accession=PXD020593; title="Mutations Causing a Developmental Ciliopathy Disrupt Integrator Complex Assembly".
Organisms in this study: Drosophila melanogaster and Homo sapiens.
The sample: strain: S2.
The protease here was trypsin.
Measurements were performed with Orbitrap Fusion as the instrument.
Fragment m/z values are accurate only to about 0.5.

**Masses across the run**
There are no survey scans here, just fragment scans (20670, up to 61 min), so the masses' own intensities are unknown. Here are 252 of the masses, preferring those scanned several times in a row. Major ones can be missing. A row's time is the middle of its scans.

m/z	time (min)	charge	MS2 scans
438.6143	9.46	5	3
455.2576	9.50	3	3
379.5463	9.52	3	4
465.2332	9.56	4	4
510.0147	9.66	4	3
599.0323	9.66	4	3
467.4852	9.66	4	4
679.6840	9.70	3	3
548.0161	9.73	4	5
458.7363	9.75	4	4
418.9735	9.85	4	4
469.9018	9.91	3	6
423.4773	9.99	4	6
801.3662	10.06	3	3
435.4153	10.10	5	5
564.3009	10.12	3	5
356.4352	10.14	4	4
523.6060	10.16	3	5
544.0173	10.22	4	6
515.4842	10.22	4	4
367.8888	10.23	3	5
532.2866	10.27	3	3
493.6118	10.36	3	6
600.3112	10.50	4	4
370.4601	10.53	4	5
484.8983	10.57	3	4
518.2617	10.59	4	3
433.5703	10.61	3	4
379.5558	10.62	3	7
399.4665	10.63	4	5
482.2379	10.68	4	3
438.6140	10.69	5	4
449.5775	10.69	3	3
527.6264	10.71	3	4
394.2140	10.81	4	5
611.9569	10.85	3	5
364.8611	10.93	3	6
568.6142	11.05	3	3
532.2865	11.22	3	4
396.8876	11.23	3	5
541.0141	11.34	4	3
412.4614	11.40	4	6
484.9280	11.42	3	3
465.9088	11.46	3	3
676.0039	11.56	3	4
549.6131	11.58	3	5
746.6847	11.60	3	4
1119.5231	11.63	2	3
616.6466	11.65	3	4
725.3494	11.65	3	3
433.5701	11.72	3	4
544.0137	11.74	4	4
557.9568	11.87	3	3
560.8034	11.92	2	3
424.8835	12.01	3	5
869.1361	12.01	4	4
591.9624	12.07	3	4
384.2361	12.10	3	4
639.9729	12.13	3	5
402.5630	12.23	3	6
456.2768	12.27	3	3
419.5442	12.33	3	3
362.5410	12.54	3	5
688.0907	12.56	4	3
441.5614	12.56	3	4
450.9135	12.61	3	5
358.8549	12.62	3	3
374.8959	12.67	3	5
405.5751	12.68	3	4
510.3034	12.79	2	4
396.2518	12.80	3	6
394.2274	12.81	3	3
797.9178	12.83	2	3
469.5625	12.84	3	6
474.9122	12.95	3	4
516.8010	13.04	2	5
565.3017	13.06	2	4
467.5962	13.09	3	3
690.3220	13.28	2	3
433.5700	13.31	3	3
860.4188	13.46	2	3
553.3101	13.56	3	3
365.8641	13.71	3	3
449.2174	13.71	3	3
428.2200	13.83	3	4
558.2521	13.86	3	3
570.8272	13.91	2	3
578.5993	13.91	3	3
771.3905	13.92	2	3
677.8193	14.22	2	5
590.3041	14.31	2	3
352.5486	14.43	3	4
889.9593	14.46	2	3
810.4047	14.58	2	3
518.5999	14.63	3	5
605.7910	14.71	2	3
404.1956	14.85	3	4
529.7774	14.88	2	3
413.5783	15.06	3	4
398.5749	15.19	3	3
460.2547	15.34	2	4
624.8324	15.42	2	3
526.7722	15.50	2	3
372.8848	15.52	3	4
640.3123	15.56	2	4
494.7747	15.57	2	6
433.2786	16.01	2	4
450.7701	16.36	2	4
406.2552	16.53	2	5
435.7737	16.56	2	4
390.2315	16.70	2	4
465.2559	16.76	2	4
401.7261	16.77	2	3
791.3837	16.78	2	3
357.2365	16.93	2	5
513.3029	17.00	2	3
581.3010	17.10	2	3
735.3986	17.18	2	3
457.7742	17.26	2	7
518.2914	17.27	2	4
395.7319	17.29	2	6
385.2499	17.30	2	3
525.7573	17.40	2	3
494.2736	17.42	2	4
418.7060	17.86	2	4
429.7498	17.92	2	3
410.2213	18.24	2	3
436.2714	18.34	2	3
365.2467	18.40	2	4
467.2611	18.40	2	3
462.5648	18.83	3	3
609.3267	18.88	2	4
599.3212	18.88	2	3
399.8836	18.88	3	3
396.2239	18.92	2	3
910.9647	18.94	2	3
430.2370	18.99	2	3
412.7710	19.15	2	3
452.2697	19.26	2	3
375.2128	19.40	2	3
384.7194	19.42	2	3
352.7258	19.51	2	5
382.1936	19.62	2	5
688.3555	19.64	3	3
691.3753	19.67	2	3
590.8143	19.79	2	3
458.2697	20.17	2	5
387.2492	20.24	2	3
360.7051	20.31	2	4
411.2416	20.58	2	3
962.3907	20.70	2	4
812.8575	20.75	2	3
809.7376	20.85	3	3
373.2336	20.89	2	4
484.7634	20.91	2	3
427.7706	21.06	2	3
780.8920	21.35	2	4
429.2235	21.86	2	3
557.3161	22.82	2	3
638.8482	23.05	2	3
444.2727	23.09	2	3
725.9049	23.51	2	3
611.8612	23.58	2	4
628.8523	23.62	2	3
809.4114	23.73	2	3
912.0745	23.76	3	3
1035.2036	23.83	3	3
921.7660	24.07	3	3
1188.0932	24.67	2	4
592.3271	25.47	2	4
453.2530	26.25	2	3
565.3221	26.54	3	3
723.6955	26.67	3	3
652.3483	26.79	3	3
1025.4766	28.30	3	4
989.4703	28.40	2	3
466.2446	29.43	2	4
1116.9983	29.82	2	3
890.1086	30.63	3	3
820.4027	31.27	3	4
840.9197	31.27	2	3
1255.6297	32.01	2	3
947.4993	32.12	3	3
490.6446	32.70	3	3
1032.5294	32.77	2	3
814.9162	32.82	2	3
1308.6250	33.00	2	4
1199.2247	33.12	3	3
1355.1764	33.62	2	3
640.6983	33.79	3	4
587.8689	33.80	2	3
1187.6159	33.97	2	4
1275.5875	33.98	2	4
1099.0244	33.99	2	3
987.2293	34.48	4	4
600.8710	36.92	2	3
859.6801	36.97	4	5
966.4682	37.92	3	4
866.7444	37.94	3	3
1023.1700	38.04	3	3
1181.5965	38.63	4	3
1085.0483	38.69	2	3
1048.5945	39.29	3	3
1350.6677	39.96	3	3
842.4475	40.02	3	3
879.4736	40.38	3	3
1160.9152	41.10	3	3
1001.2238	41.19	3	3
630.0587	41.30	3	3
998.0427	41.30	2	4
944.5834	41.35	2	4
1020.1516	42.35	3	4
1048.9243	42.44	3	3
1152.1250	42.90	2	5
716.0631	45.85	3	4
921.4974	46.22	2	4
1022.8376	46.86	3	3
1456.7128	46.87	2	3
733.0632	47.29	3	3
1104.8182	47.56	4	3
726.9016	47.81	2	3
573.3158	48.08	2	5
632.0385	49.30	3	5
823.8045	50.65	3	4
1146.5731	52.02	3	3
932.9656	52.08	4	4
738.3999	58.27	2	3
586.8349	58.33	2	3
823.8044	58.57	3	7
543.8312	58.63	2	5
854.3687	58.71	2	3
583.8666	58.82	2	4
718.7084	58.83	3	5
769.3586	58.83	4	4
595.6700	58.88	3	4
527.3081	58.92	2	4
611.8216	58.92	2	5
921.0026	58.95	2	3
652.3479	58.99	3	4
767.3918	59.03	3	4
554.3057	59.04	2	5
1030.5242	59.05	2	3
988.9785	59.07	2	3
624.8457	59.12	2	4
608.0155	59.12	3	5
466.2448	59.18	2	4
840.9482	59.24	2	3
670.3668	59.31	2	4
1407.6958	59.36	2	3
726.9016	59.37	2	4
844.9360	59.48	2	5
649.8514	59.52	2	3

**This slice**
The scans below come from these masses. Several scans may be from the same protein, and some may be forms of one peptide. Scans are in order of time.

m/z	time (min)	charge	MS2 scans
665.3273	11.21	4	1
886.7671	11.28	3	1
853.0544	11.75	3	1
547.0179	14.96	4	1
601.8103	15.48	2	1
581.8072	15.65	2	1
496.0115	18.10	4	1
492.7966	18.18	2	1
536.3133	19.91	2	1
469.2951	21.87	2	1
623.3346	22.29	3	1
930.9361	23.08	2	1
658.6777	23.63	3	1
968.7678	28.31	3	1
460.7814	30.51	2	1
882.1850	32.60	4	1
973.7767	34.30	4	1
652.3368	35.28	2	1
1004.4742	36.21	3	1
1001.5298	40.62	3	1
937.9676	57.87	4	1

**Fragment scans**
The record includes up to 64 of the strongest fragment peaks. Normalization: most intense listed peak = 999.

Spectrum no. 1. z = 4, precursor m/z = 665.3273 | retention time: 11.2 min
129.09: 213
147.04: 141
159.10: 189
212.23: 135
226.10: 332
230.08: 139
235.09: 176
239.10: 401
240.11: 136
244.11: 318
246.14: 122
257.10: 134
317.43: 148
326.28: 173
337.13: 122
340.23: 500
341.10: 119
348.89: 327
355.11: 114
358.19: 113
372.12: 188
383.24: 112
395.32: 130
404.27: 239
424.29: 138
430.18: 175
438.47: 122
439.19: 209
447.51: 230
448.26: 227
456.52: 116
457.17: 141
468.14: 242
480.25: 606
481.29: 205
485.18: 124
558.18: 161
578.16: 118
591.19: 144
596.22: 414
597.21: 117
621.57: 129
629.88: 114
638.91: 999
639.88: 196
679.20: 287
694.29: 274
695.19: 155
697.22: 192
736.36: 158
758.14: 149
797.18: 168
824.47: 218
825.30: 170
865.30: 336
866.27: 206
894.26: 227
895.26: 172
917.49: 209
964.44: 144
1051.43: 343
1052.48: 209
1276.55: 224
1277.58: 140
Likeliest peptide: THTQQTQSVDQQPQSVEQQPHVK
Posterior probability: 99%
Protein: HLH106 (SREBP, Q24146)
Annotated peaks: y1-H2O+ 129.09, y1+ 147.04, b2+ 239.10, y2+ 246.14, b3+ 340.23, b6++ 348.89, y3+ 383.24, b4+ 468.14, y4+ 480.25, y4+ isotope 481.29, b5-H2O+ 578.16, y5-NH3+ 591.19, b5+ 596.22, b5+ isotope 597.21, y11++ 638.91, b6-H2O+ 679.20, b6+ 697.22, y6+ 736.36, y14++ 824.47, y7+ 865.30, y7+ isotope 866.27, b8-H2O+ 894.26, y16++ 917.49, y8+ 964.44, y9+ 1051.43, y9+ isotope 1052.48, y11+ 1276.55, y11+ isotope 1277.58

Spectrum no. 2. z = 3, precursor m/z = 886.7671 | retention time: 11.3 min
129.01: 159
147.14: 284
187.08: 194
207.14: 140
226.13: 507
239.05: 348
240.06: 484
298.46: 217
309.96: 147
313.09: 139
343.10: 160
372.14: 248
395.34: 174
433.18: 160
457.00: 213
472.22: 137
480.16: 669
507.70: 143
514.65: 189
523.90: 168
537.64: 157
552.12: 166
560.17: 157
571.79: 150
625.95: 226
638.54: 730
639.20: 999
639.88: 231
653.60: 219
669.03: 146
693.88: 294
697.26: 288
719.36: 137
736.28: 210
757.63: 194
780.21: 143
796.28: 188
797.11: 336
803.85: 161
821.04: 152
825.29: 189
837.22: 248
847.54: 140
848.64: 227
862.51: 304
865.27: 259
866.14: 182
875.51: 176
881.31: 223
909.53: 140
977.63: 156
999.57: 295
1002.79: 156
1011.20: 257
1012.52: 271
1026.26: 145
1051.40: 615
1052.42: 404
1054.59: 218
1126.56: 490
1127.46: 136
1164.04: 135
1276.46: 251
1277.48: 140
Same neutral mass as scan 1, at another charge and at about the same time. Recurring here: that scan's b6+, y1+, y4+, y6+, y7+, y9+, y11+ and y11++.
Likeliest peptide: THTQQTQSVDQQPQSVEQQPHVK
Posterior probability: 99%
Protein: HLH106 (SREBP, Q24146)
Annotated peaks: y1-H2O+ 129.01, y1+ 147.14, b2+ 239.05, b5++ 298.46, y7++ 433.18, y4+ 480.16, y11++ 639.20, b6+ 697.26, y6-NH3+ 719.36, y6+ 736.28, b7+ 825.29, y7+ 865.27, y7+ isotope 866.14, b9+ 1011.20, b18++ 1026.26, y9+ 1051.40, y9+ isotope 1052.42, b10+ 1126.56, b10+ isotope 1127.46, y11+ 1276.46, y11+ isotope 1277.48

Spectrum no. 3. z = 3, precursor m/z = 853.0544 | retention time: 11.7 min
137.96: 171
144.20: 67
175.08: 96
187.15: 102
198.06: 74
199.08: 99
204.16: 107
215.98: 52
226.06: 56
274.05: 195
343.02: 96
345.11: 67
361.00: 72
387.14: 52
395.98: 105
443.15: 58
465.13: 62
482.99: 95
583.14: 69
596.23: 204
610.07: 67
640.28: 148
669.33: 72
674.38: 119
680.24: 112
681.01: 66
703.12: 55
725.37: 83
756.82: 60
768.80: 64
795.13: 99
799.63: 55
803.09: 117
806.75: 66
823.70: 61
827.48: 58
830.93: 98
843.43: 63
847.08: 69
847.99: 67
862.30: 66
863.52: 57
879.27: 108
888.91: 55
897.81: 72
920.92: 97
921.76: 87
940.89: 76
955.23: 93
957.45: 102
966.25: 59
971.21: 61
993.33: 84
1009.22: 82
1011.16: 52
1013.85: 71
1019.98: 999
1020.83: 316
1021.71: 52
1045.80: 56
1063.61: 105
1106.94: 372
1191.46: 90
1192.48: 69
Likeliest peptide: ASGESSPTSSSSVDSPTNTSSDSVKR
Posterior probability: 90%
Protein: PH and SEC7 domain-containing protein (Efa6, E1JIT7)
Annotated peaks: y1+ 175.08, b3-H2O+ 198.06, b3+ 215.98, b4+ 345.11, y11++ 596.23, b14++ 640.28, y20+++ 680.24, b18-H2O++ 830.93, precursor-H2O+++ 847.08, y8-NH3+ 862.30, y8+ 879.27, y18++ 920.92, y9+ 993.33, y20++ 1019.98, y21++ 1063.61, y22++ 1106.94, y11+ 1191.46, y11+ isotope 1192.48

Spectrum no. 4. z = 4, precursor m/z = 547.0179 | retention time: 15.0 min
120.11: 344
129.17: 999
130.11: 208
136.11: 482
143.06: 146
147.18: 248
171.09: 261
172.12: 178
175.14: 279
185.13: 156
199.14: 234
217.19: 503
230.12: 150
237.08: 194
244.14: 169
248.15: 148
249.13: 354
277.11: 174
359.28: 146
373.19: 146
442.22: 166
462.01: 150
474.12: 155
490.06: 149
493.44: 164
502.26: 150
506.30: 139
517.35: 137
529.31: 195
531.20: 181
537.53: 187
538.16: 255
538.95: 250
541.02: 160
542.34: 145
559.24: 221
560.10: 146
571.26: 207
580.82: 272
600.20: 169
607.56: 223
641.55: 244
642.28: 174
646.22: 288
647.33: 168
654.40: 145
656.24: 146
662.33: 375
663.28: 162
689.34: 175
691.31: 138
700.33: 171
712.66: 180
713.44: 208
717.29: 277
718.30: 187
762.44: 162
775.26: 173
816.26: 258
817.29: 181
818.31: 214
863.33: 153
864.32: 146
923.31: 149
Likeliest peptide: MIQEC(+57.02)VTYVDKTPDKETK
Posterior probability: 99%
Protein: GH11341p (Rpn5, Q9V3Z4)
Annotated peaks: y1-H2O+ 129.17, Y immonium 136.11, y1+ 147.18, a2+ 217.19, y2-H2O+ 230.12, y2+ 248.15, y6++ or y3-H2O+ 359.28, b3+ 373.19, b4+ 502.26, y9++ 531.20, y10++ 580.82, b5+ or y11++ 662.33, y6-NH3+ 700.33, y6+ 717.29, y13++ 762.44, y7+ 818.31

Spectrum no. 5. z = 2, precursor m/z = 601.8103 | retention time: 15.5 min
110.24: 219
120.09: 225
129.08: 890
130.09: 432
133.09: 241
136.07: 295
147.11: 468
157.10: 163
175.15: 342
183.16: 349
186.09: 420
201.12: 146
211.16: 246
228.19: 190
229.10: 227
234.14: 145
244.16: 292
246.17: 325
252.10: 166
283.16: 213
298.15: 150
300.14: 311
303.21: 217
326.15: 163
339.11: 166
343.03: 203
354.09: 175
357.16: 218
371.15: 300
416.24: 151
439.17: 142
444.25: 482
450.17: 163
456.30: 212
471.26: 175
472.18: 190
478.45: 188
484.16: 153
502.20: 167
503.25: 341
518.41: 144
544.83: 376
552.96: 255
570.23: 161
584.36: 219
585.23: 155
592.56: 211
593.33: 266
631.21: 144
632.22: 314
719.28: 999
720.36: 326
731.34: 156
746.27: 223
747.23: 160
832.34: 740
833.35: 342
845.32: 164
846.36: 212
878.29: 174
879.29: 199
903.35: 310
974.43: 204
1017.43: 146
Likeliest peptide: ANNALSESIGAR
Posterior probability: 99%
Protein: FI16666p1 (CG14932-RB, H0RNH4)
Annotated peaks: y1-H2O+ 157.10, y1+ 175.15, b2+ 186.09, y2-H2O+ 228.19, y2-NH3+ 229.10, y2+ 246.17, b3-NH3+ 283.16, b3+ 300.14, y3+ 303.21, a4+ 343.03, b4-NH3+ 354.09, b4+ 371.15, y4+ 416.24, a5+ 456.30, b5+ 484.16, y5+ 503.25, y6+ 632.22, y7+ 719.28, y7+ isotope 720.36, y8+ 832.34, y8+ isotope 833.35, y9+ 903.35, y10+ 1017.43

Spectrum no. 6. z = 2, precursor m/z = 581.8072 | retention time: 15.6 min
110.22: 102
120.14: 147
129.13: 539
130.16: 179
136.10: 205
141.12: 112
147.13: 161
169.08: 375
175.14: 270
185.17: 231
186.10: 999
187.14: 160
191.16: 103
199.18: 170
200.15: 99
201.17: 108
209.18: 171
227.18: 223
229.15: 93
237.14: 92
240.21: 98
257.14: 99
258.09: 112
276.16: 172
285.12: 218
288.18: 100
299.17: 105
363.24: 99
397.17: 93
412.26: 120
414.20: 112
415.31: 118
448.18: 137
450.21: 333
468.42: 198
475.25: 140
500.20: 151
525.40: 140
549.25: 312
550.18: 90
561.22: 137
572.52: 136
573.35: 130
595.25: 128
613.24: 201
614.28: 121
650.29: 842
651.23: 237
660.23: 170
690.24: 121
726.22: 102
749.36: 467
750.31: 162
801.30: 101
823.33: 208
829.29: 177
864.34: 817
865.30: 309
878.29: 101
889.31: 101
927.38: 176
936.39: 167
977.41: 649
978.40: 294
Likeliest peptide: GQLDVTVSSTR
Posterior probability: 99%
Protein: Double-strand break repair protein (mre11, Q9XYZ4)
Annotated peaks: b2-NH3+ 169.08, y1+ 175.14, b2+ 186.10, y2-H2O+ 258.09, y2+ 276.16, b3+ 299.17, y3+ 363.24, b4-NH3+ 397.17, b4+ 414.20, y4+ 450.21, y5+ 549.25, y5+ isotope 550.18, y6+ 650.29, y6+ isotope 651.23, y7+ 749.36, y7+ isotope 750.31, y8+ 864.34, y8+ isotope 865.30, y9+ 977.41, y9+ isotope 978.40

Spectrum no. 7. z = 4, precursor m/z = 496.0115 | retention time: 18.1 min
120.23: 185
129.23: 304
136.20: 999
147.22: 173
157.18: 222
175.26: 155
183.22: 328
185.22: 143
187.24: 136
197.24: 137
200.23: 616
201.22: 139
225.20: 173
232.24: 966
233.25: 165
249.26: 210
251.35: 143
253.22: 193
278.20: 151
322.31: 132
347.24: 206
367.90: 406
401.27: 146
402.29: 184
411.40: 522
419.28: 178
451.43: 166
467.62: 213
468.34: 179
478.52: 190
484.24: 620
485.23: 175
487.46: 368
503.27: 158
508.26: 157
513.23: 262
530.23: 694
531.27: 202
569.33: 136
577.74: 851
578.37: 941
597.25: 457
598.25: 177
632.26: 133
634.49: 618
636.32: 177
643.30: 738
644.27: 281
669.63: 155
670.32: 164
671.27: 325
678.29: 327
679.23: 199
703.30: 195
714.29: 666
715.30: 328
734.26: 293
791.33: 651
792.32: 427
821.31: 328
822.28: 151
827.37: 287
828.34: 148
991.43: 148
Likeliest peptide: KGESQLALYGLSHIHDGR
Posterior probability: 99%
Protein: Double-strand break repair protein (mre11, Q9XYZ4)
Annotated peaks: Y immonium 136.20, y2+ 232.24, b6++ 322.31, y3+ 347.24, y7++ 411.40, y4+ 484.24, y4+ isotope 485.23, b5+ 530.23, b5+ isotope 531.27, y10++ 577.74, y5+ 597.25, y5+ isotope 598.25, y11++ 634.49, b6+ 643.30, b6+ isotope 644.27, y12++ 670.32, b7+ 714.29, b7+ isotope 715.30, y6+ 734.26, y7+ 821.31, y7+ isotope 822.28, b8+ 827.37, b8+ isotope 828.34, y9+ 991.43

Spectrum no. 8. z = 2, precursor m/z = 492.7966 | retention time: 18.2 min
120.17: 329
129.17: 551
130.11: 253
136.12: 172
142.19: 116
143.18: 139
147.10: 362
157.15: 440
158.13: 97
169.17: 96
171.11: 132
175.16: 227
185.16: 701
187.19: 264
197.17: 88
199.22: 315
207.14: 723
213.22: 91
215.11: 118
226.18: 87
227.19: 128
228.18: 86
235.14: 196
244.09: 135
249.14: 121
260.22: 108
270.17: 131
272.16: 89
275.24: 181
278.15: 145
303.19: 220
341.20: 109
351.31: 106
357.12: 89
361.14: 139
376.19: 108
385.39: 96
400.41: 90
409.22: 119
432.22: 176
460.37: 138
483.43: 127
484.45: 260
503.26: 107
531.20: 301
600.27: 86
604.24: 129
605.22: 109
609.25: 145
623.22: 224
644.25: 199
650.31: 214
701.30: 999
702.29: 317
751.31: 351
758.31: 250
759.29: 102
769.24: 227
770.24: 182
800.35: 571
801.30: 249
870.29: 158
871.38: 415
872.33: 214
Likeliest peptide: IAVGLVEQR
Posterior probability: 99%
Protein: FI16666p1 (CG14932-RB, H0RNH4)
Annotated peaks: a2+ 157.15, y1+ 175.16, b2+ 185.16, y2+ 303.19, b4+ 341.20, y6++ 351.31, y3+ 432.22, y4+ 531.20, y5+ 644.25, y6+ 701.30, y6+ isotope 702.29, y7+ 800.35, y7+ isotope 801.30, y8+ 871.38, y8+ isotope 872.33

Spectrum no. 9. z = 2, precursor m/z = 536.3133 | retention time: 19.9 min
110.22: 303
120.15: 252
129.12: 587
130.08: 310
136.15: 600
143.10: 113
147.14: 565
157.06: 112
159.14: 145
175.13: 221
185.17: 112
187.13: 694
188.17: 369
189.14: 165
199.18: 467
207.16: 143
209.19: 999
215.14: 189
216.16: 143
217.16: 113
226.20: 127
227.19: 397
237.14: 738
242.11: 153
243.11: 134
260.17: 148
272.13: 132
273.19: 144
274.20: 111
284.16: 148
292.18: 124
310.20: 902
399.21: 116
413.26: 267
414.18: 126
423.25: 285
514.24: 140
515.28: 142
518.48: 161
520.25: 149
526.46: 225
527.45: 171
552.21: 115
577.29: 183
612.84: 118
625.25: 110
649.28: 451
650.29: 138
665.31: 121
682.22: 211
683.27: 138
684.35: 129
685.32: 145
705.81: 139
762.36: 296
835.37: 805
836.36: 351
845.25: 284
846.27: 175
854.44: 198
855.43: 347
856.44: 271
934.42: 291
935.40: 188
Likeliest peptide: HVGLLEIYK
Posterior probability: 99%
Protein: Double-strand break repair protein (mre11, Q9XYZ4)
Annotated peaks: y1-H2O+ 129.12, Y immonium 136.15, y1+ 147.14, a2+ 209.19, b2+ 237.14, y2-H2O+ 292.18, y2+ 310.20, y3+ 423.25, b5+ 520.25, y4+ 552.21, b6+ 649.28, b6+ isotope 650.29, y5+ 665.31, b7+ 762.36, y7+ 835.37, y7+ isotope 836.36, y8+ 934.42, y8+ isotope 935.40

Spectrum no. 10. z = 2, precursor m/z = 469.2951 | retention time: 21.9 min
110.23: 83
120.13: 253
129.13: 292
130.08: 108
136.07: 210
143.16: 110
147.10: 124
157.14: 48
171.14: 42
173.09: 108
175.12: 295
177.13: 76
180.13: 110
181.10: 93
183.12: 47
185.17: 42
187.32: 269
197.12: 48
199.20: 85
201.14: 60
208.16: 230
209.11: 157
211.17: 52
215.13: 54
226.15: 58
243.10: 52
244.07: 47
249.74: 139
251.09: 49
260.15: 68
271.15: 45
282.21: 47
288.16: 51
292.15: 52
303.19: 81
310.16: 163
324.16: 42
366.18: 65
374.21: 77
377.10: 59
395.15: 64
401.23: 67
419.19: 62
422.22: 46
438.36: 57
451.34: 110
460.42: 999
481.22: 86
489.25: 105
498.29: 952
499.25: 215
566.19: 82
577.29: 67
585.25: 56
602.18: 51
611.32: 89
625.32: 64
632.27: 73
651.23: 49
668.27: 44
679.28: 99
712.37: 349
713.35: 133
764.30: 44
Likeliest peptide: QPTLPLIR
Posterior probability: 99%
Protein: Double-strand break repair protein (mre11, Q9XYZ4)
Annotated peaks: y1-H2O+ 157.14, y1+ 175.12, b2-H2O+ 208.16, b2+ 226.15, y4++ 249.74, y2-NH3+ 271.15, y2+ 288.16, b3-NH3+ 310.16, y3+ 401.23, b4-H2O+ 422.22, precursor-H2O++ 460.42, y4-NH3+ 481.22, y4+ 498.29, y4+ isotope 499.25, y5+ 611.32, b6-H2O+ 632.27, y6+ 712.37, y6+ isotope 713.35

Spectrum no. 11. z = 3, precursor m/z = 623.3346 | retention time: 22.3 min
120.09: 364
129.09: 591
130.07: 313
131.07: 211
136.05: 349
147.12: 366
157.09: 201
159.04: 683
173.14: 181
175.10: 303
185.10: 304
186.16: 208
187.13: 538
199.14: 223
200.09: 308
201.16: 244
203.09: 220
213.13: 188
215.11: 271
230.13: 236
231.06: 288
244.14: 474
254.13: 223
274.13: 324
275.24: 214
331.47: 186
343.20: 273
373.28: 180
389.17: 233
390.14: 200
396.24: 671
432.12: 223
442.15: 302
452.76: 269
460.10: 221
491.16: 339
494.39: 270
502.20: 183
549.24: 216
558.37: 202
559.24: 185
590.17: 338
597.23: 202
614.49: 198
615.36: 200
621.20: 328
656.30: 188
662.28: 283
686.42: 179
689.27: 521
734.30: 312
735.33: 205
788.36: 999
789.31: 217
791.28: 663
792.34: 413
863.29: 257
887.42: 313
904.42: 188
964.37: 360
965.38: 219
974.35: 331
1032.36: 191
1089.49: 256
Likeliest peptide: RPHSALEITEITEFPK
Posterior probability: 99%
Protein: FI16666p1 (CG14932-RB, H0RNH4)
Annotated peaks: F immonium 120.09, a1+ or y1-H2O+ 129.09, y1+ 147.12, y2+ 244.14, b2+ 254.13, b7++ 396.24, y7++ 432.12, b8++ 452.76, b4-H2O+ 460.10, b9-H2O++ 494.39, y4-H2O+ 502.20, b5+ 549.24, b11-H2O++ 615.36, y5+ 621.20, b6+ 662.28, y6+ 734.30, b7+ 791.28, b7+ isotope 792.34, y7+ 863.29, b8+ 904.42, y8+ 964.37, y8+ isotope 965.38

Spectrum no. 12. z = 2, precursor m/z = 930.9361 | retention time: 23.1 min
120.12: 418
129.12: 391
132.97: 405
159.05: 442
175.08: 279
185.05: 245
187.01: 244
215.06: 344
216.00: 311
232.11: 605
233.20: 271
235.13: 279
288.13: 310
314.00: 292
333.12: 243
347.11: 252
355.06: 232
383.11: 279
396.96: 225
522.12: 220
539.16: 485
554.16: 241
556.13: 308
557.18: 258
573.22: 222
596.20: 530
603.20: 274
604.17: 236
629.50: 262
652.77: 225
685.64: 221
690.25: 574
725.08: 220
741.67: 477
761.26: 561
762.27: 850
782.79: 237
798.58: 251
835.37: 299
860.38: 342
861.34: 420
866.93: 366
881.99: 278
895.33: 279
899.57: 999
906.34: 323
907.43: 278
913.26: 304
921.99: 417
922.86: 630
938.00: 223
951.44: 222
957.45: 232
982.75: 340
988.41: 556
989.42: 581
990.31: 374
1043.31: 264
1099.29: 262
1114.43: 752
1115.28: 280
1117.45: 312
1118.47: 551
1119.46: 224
Likeliest peptide: DVFQQEAHANLFNN(+0.98)GR
Posterior probability: 95%
Protein: Attacin-B (AttB, Q9V751) (or a close relative)
Annotated peaks: F immonium 120.12, y1+ 175.08, a2+ 187.01, b2+ 215.06, y2+ 232.11, y3+ 347.11, y9++ 522.12, y7+ 835.37, y8+ 906.34, precursor-H2O++ 921.99, y9+ 1043.31, y10+ 1114.43, y10+ isotope 1115.28

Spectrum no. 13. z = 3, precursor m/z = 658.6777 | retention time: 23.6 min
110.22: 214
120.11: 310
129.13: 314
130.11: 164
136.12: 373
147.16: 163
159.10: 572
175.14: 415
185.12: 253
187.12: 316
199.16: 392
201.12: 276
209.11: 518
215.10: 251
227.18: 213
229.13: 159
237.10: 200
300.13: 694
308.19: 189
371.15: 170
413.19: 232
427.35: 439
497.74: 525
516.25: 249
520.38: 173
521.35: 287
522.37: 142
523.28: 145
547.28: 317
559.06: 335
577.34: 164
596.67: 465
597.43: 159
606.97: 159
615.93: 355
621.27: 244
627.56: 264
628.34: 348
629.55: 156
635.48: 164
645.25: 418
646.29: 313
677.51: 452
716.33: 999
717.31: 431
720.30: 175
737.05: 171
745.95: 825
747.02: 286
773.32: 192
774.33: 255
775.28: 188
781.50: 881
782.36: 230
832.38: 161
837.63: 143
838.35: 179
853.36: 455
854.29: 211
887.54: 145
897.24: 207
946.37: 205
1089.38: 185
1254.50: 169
Likeliest peptide: ADLIAHVTNWHAEVLER
Posterior probability: 99%
Protein: WW domain-containing adapter protein with coiled-coil homolog (wcy, Q9VX88)
Annotated peaks: H immonium 110.22, W immonium 159.10, y1+ 175.14, b2+ 187.12, y3++ 209.11, b3+ 300.13, b4+ 413.19, y7++ 427.35, y12+++ 497.74, y4+ 516.25, y8++ 520.38, y13+++ 521.35, y14+++ 559.06, y9++ 577.34, y15+++ 596.67, b6+ 621.27, y5+ 645.25, y11++ 677.51, y6+ 716.33, y6+ isotope 717.31, b7+ 720.30, y12-H2O++ 737.05, y12++ 745.95, y13++ 781.50, y14++ 838.35, y7+ 853.36, y7+ isotope 854.29, y10+ 1254.50

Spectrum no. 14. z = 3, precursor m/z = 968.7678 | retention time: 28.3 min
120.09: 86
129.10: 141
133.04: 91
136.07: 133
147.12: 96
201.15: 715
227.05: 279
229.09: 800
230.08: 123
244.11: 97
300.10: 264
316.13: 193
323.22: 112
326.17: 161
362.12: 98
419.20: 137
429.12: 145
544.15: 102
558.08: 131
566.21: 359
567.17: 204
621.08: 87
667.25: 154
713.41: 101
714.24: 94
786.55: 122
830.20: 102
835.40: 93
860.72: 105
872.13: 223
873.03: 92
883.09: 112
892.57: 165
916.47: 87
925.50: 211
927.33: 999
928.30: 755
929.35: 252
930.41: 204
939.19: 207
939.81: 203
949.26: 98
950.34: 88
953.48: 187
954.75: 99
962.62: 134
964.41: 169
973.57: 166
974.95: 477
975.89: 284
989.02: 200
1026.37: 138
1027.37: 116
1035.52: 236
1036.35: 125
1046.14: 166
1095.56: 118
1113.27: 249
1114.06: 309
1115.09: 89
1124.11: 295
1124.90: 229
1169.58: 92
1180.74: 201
Likeliest peptide: EADGDVAGAATVM(+15.99)EELQVETYGSM(+15.99)DKR
Posterior probability: 90%
Protein: GH11341p (Rpn5, Q9V3Z4)
Annotated peaks: Y immonium 136.07, b2+ 201.15, b3+ 316.13, b14++ 667.25, y13++ 786.55, y8+ 973.57, y19++ 1095.56, y20++ 1124.11

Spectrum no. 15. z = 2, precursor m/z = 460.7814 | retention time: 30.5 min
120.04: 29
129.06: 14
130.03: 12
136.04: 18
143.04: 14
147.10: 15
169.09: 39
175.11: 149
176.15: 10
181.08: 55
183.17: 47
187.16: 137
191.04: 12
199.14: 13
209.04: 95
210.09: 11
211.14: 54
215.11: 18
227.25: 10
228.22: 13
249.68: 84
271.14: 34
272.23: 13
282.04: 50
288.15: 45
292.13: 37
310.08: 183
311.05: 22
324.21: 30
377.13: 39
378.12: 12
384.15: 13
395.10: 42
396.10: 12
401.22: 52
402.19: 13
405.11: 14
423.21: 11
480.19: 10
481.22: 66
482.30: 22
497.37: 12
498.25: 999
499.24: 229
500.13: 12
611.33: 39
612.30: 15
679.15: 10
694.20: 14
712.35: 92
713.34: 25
Against scan 10, the neutral mass is about 17.03 Da lighter. Shared peaks include scan 10's y1+, y2+, y3+, y4+, y4++, y5+ and y6+. Moved by the same mass: that scan's b2+ to 209.04.
Likeliest peptide: (-17.03)-QPTLPLIR
Posterior probability: 99%
Protein: Double-strand break repair protein (mre11, Q9XYZ4)
Annotated peaks: y1+ 175.11, a2+ 181.08, b2+ 209.04, y4++ 249.68, y2-NH3+ 271.14, a3+ 282.04, y2+ 288.15, b3-H2O+ 292.13, b3+ 310.08, a4+ 395.10, y3+ 401.22, y3+ isotope 402.19, y4-NH3+ 481.22, y4-NH3+ isotope 482.30, y4+ 498.25, y4+ isotope 499.24, y5+ 611.33, y5+ isotope 612.30, y6+ 712.35, y6+ isotope 713.34

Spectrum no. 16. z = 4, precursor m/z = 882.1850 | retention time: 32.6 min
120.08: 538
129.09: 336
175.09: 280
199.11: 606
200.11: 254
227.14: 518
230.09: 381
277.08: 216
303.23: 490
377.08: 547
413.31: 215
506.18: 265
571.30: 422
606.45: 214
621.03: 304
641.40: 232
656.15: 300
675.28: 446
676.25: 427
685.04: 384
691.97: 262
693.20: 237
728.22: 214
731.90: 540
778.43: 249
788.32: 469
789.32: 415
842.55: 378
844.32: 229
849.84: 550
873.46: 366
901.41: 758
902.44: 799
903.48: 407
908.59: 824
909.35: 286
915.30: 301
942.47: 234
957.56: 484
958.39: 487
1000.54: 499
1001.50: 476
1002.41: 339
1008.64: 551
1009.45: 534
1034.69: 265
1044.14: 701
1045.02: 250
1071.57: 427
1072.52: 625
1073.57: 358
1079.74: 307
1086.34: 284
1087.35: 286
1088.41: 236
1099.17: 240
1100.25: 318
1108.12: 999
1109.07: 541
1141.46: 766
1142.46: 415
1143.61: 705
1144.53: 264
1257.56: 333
Likeliest peptide: ILADIKEADGDVAGAATVMEELQVETYGSMDKR
Posterior probability: 99%
Protein: GH11341p (Rpn5, Q9V3Z4)
Annotated peaks: y1+ 175.09, a2+ 199.11, b2+ 227.14, y2+ 303.23, b4+ 413.31, b11++ 571.30, b12++ 621.03, b14++ 685.04, y13++ 778.43, y15++ 908.59, y26+++ 915.30, y8+ 957.56, y16++ or y27+++ 958.39, y17++ 1008.64, y18++ 1044.14, y19++ 1079.74, y9+ 1086.34, y20-H2O++ 1099.17, y20++ 1108.12, b11+ 1141.46, b11+ isotope 1142.46, y21++ 1143.61

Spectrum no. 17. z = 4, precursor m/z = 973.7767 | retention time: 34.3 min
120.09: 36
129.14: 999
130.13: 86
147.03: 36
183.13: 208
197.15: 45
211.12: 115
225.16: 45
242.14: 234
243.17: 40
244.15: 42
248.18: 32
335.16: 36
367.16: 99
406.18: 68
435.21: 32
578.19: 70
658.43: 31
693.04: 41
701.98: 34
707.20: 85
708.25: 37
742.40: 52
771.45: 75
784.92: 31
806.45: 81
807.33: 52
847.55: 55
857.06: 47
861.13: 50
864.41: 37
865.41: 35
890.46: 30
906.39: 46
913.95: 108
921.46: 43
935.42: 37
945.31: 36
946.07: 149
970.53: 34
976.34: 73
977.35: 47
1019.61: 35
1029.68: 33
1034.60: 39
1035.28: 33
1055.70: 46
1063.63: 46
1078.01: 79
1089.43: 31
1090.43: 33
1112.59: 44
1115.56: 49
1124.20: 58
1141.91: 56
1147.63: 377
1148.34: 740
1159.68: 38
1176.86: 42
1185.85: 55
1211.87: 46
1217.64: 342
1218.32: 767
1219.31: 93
Likeliest peptide: LKPLPLETVRPFVFESVVLADHADELGLVEGDASTK
Posterior probability: 99%
Protein: a variant or close relative of Double-strand break repair protein (mre11, Q9XYZ4)
Annotated peaks: F immonium 120.09, y1-H2O+ 129.14, y1+ 147.03, b2-NH3+ 225.16, b2+ 242.14, y2+ 248.18, y3+ 335.16, y4+ 406.18, b4-NH3+ 435.21, y6+ 578.19, y7+ 707.20, y7+ isotope 708.25, y8+ 806.45, y8+ isotope 807.33, y19++ 970.53, y10+ 976.34, y10+ isotope 977.35, y21++ 1063.63, y11+ 1089.43, b10+ 1147.63, y34+++ 1217.64

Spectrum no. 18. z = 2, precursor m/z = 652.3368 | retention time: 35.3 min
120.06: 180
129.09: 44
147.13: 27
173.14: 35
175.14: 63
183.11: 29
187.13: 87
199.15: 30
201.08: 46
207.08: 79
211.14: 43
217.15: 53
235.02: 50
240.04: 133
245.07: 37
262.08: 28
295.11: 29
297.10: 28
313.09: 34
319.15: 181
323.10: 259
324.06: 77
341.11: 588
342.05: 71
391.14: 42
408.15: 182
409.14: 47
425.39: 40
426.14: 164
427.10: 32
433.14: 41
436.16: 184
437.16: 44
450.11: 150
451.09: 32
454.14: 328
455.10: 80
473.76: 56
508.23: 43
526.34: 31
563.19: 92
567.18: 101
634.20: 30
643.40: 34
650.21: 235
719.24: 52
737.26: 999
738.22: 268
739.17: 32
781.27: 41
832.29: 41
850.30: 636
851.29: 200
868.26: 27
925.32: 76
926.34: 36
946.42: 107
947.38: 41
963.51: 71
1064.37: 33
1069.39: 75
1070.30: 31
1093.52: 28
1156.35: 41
Likeliest peptide: (-17.03)-QQTLLSSLMGSR
Posterior probability: 99%
Protein: Double-strand break repair protein (mre11, Q9XYZ4)
Annotated peaks: y1+ 175.14, b2+ 240.04, y2-NH3+ 245.07, y2+ 262.08, a3+ 313.09, y3+ 319.15, b3-H2O+ 323.10, b3+ 341.11, a4+ 426.14, y4-NH3+ 433.14, b4-H2O+ 436.16, y4+ 450.11, y4+ isotope 451.09, b4+ 454.14, b4+ isotope 455.10, y5+ 563.19, b5+ 567.18, precursor-H2O++ 643.40, y6+ 650.21, y7-H2O+ 719.24, y7+ 737.26, y7+ isotope 738.22, y8-H2O+ 832.29, y8+ 850.30, y8+ isotope 851.29, y9-NH3+ 946.42, y9-NH3+ isotope 947.38, y9+ 963.51

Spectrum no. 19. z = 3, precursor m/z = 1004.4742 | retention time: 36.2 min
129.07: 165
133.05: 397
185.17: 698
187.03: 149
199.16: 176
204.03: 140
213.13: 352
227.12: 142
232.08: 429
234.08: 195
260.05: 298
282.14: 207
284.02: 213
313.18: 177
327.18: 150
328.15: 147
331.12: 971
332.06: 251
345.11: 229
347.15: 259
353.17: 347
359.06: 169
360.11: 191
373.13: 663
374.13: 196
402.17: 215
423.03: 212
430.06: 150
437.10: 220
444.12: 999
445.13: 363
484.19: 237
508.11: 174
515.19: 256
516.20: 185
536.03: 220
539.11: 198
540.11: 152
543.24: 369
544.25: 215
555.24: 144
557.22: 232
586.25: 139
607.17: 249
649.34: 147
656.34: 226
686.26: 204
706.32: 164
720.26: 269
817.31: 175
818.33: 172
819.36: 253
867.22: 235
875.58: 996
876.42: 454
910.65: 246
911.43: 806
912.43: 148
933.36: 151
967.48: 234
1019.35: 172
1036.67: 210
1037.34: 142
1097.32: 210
Likeliest peptide: LVC(+57.02)AVLYC(+57.02)VLAPFDNEQSDMMAHLSK
Posterior probability: 99%
Protein: GH11341p (Rpn5, Q9V3Z4)
Annotated peaks: y1-H2O+ 129.07, a2+ 185.17, b2+ 213.13, y2+ 234.08, a3+ 345.11, y3+ 347.15, b3+ 373.13, b3+ isotope 374.13, b4+ 444.12, b4+ isotope 445.13, y4+ 484.19, a5+ 515.19, b5+ 543.24, y5+ 555.24, b6+ 656.34, y6+ 686.26, y7+ 817.31, b7+ 819.36, y15++ 875.58, y17++ 967.48, y9+ 1019.35

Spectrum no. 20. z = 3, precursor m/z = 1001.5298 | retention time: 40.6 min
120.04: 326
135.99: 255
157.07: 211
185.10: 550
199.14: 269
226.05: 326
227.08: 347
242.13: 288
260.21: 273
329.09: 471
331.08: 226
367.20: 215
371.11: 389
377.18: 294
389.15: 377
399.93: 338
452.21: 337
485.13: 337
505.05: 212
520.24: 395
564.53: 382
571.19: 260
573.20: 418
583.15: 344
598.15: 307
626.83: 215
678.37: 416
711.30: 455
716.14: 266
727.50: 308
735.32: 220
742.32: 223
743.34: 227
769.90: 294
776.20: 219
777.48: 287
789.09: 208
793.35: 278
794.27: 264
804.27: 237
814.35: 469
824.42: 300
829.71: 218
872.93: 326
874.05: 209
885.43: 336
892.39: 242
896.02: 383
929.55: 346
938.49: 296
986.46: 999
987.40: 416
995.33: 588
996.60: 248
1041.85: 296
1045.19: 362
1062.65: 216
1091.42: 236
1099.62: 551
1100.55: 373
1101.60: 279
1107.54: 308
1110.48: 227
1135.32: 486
Likeliest peptide: LAGYDLTADC(+57.02)PKDIQEIITALQAIELK
Posterior probability: 99%
Protein: SD01637p (Paip1, Q7K581)
Annotated peaks: Y immonium 135.99, a2+ 157.07, b2+ 185.10, b3+ or y2-H2O+ 242.13, y2+ 260.21, a4+ 377.18, y3+ 389.15, b5+ 520.24, y5+ 573.20, b13++ 711.30, b7-H2O+ 716.14, y13++ 735.32, y7+ 814.35, y8+ 885.43, a9+ 892.39, b16++ 896.02, y9+ 986.46, y9+ isotope 987.40, y18++ 1041.85, y10+ or y19++ 1099.62, y20++ 1135.32

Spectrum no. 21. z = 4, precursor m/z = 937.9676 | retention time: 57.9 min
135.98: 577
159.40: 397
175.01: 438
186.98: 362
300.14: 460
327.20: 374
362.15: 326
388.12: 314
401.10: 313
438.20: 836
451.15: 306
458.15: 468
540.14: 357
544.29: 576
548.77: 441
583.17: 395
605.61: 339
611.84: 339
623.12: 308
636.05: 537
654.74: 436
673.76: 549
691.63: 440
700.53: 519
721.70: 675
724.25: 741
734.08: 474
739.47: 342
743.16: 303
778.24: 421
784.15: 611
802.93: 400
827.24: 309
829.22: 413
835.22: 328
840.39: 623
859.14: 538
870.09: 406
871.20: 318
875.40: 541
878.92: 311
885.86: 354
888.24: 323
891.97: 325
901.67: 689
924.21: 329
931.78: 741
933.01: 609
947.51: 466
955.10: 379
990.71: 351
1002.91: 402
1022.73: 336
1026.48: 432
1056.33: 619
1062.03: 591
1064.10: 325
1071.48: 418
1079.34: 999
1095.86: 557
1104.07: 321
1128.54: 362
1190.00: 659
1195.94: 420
Likeliest peptide: not identified

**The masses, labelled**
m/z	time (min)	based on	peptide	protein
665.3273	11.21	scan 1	THTQQTQSVDQQPQSVEQQPHVK	SREBP
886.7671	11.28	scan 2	THTQQTQSVDQQPQSVEQQPHVK	SREBP
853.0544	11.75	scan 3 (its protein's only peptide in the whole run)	ASGESSPTSSSSVDSPTNTSSDSVKR	Efa6 (rests on one peptide)
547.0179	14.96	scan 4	MIQEC(+57.02)VTYVDKTPDKETK	Rpn5
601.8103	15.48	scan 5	ANNALSESIGAR	FI16666p1 (H0RNH4)
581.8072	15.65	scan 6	GQLDVTVSSTR	mre11
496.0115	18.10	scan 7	KGESQLALYGLSHIHDGR	mre11
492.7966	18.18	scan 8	IAVGLVEQR	FI16666p1 (H0RNH4)
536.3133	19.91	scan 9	HVGLLEIYK	mre11
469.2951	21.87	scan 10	QPTLPLIR	mre11
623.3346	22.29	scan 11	RPHSALEITEITEFPK	FI16666p1 (H0RNH4)
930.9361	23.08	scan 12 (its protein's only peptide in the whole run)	DVFQQEAHANLFNN(+0.98)GR	AttB (or a close relative) (rests on one peptide)
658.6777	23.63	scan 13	ADLIAHVTNWHAEVLER	wcy
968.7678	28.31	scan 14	EADGDVAGAATVM(+15.99)EELQVETYGSM(+15.99)DKR	Rpn5
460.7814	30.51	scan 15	(-17.03)-QPTLPLIR	mre11
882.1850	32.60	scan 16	ILADIKEADGDVAGAATVMEELQVETYGSMDKR	Rpn5
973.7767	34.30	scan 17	LKPLPLETVRPFVFESVVLADHADELGLVEGDASTK	a variant or close relative of mre11
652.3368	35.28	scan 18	(-17.03)-QQTLLSSLMGSR	mre11
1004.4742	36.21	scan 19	LVC(+57.02)AVLYC(+57.02)VLAPFDNEQSDMMAHLSK	Rpn5
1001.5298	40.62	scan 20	LAGYDLTADC(+57.02)PKDIQEIITALQAIELK	Paip1
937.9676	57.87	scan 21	unknown	-

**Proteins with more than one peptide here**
- Scans 4, 14, 16 and 19: 4 peptides of GH11341p (Rpn5, Q9V3Z4). These scans cover residues 104-121, 148-180 and 314-339 of its 502 residues.
- Scans 5, 8 and 11: 3 peptides of FI16666p1 (CG14932-RB, H0RNH4). These scans cover residues 99-114, 149-160 and 210-218 of its 247 residues.
- Scans 6, 7, 9, 10, 15, 17 and 18: 6 peptides of Double-strand break repair protein (mre11, Q9XYZ4) or of its close relatives.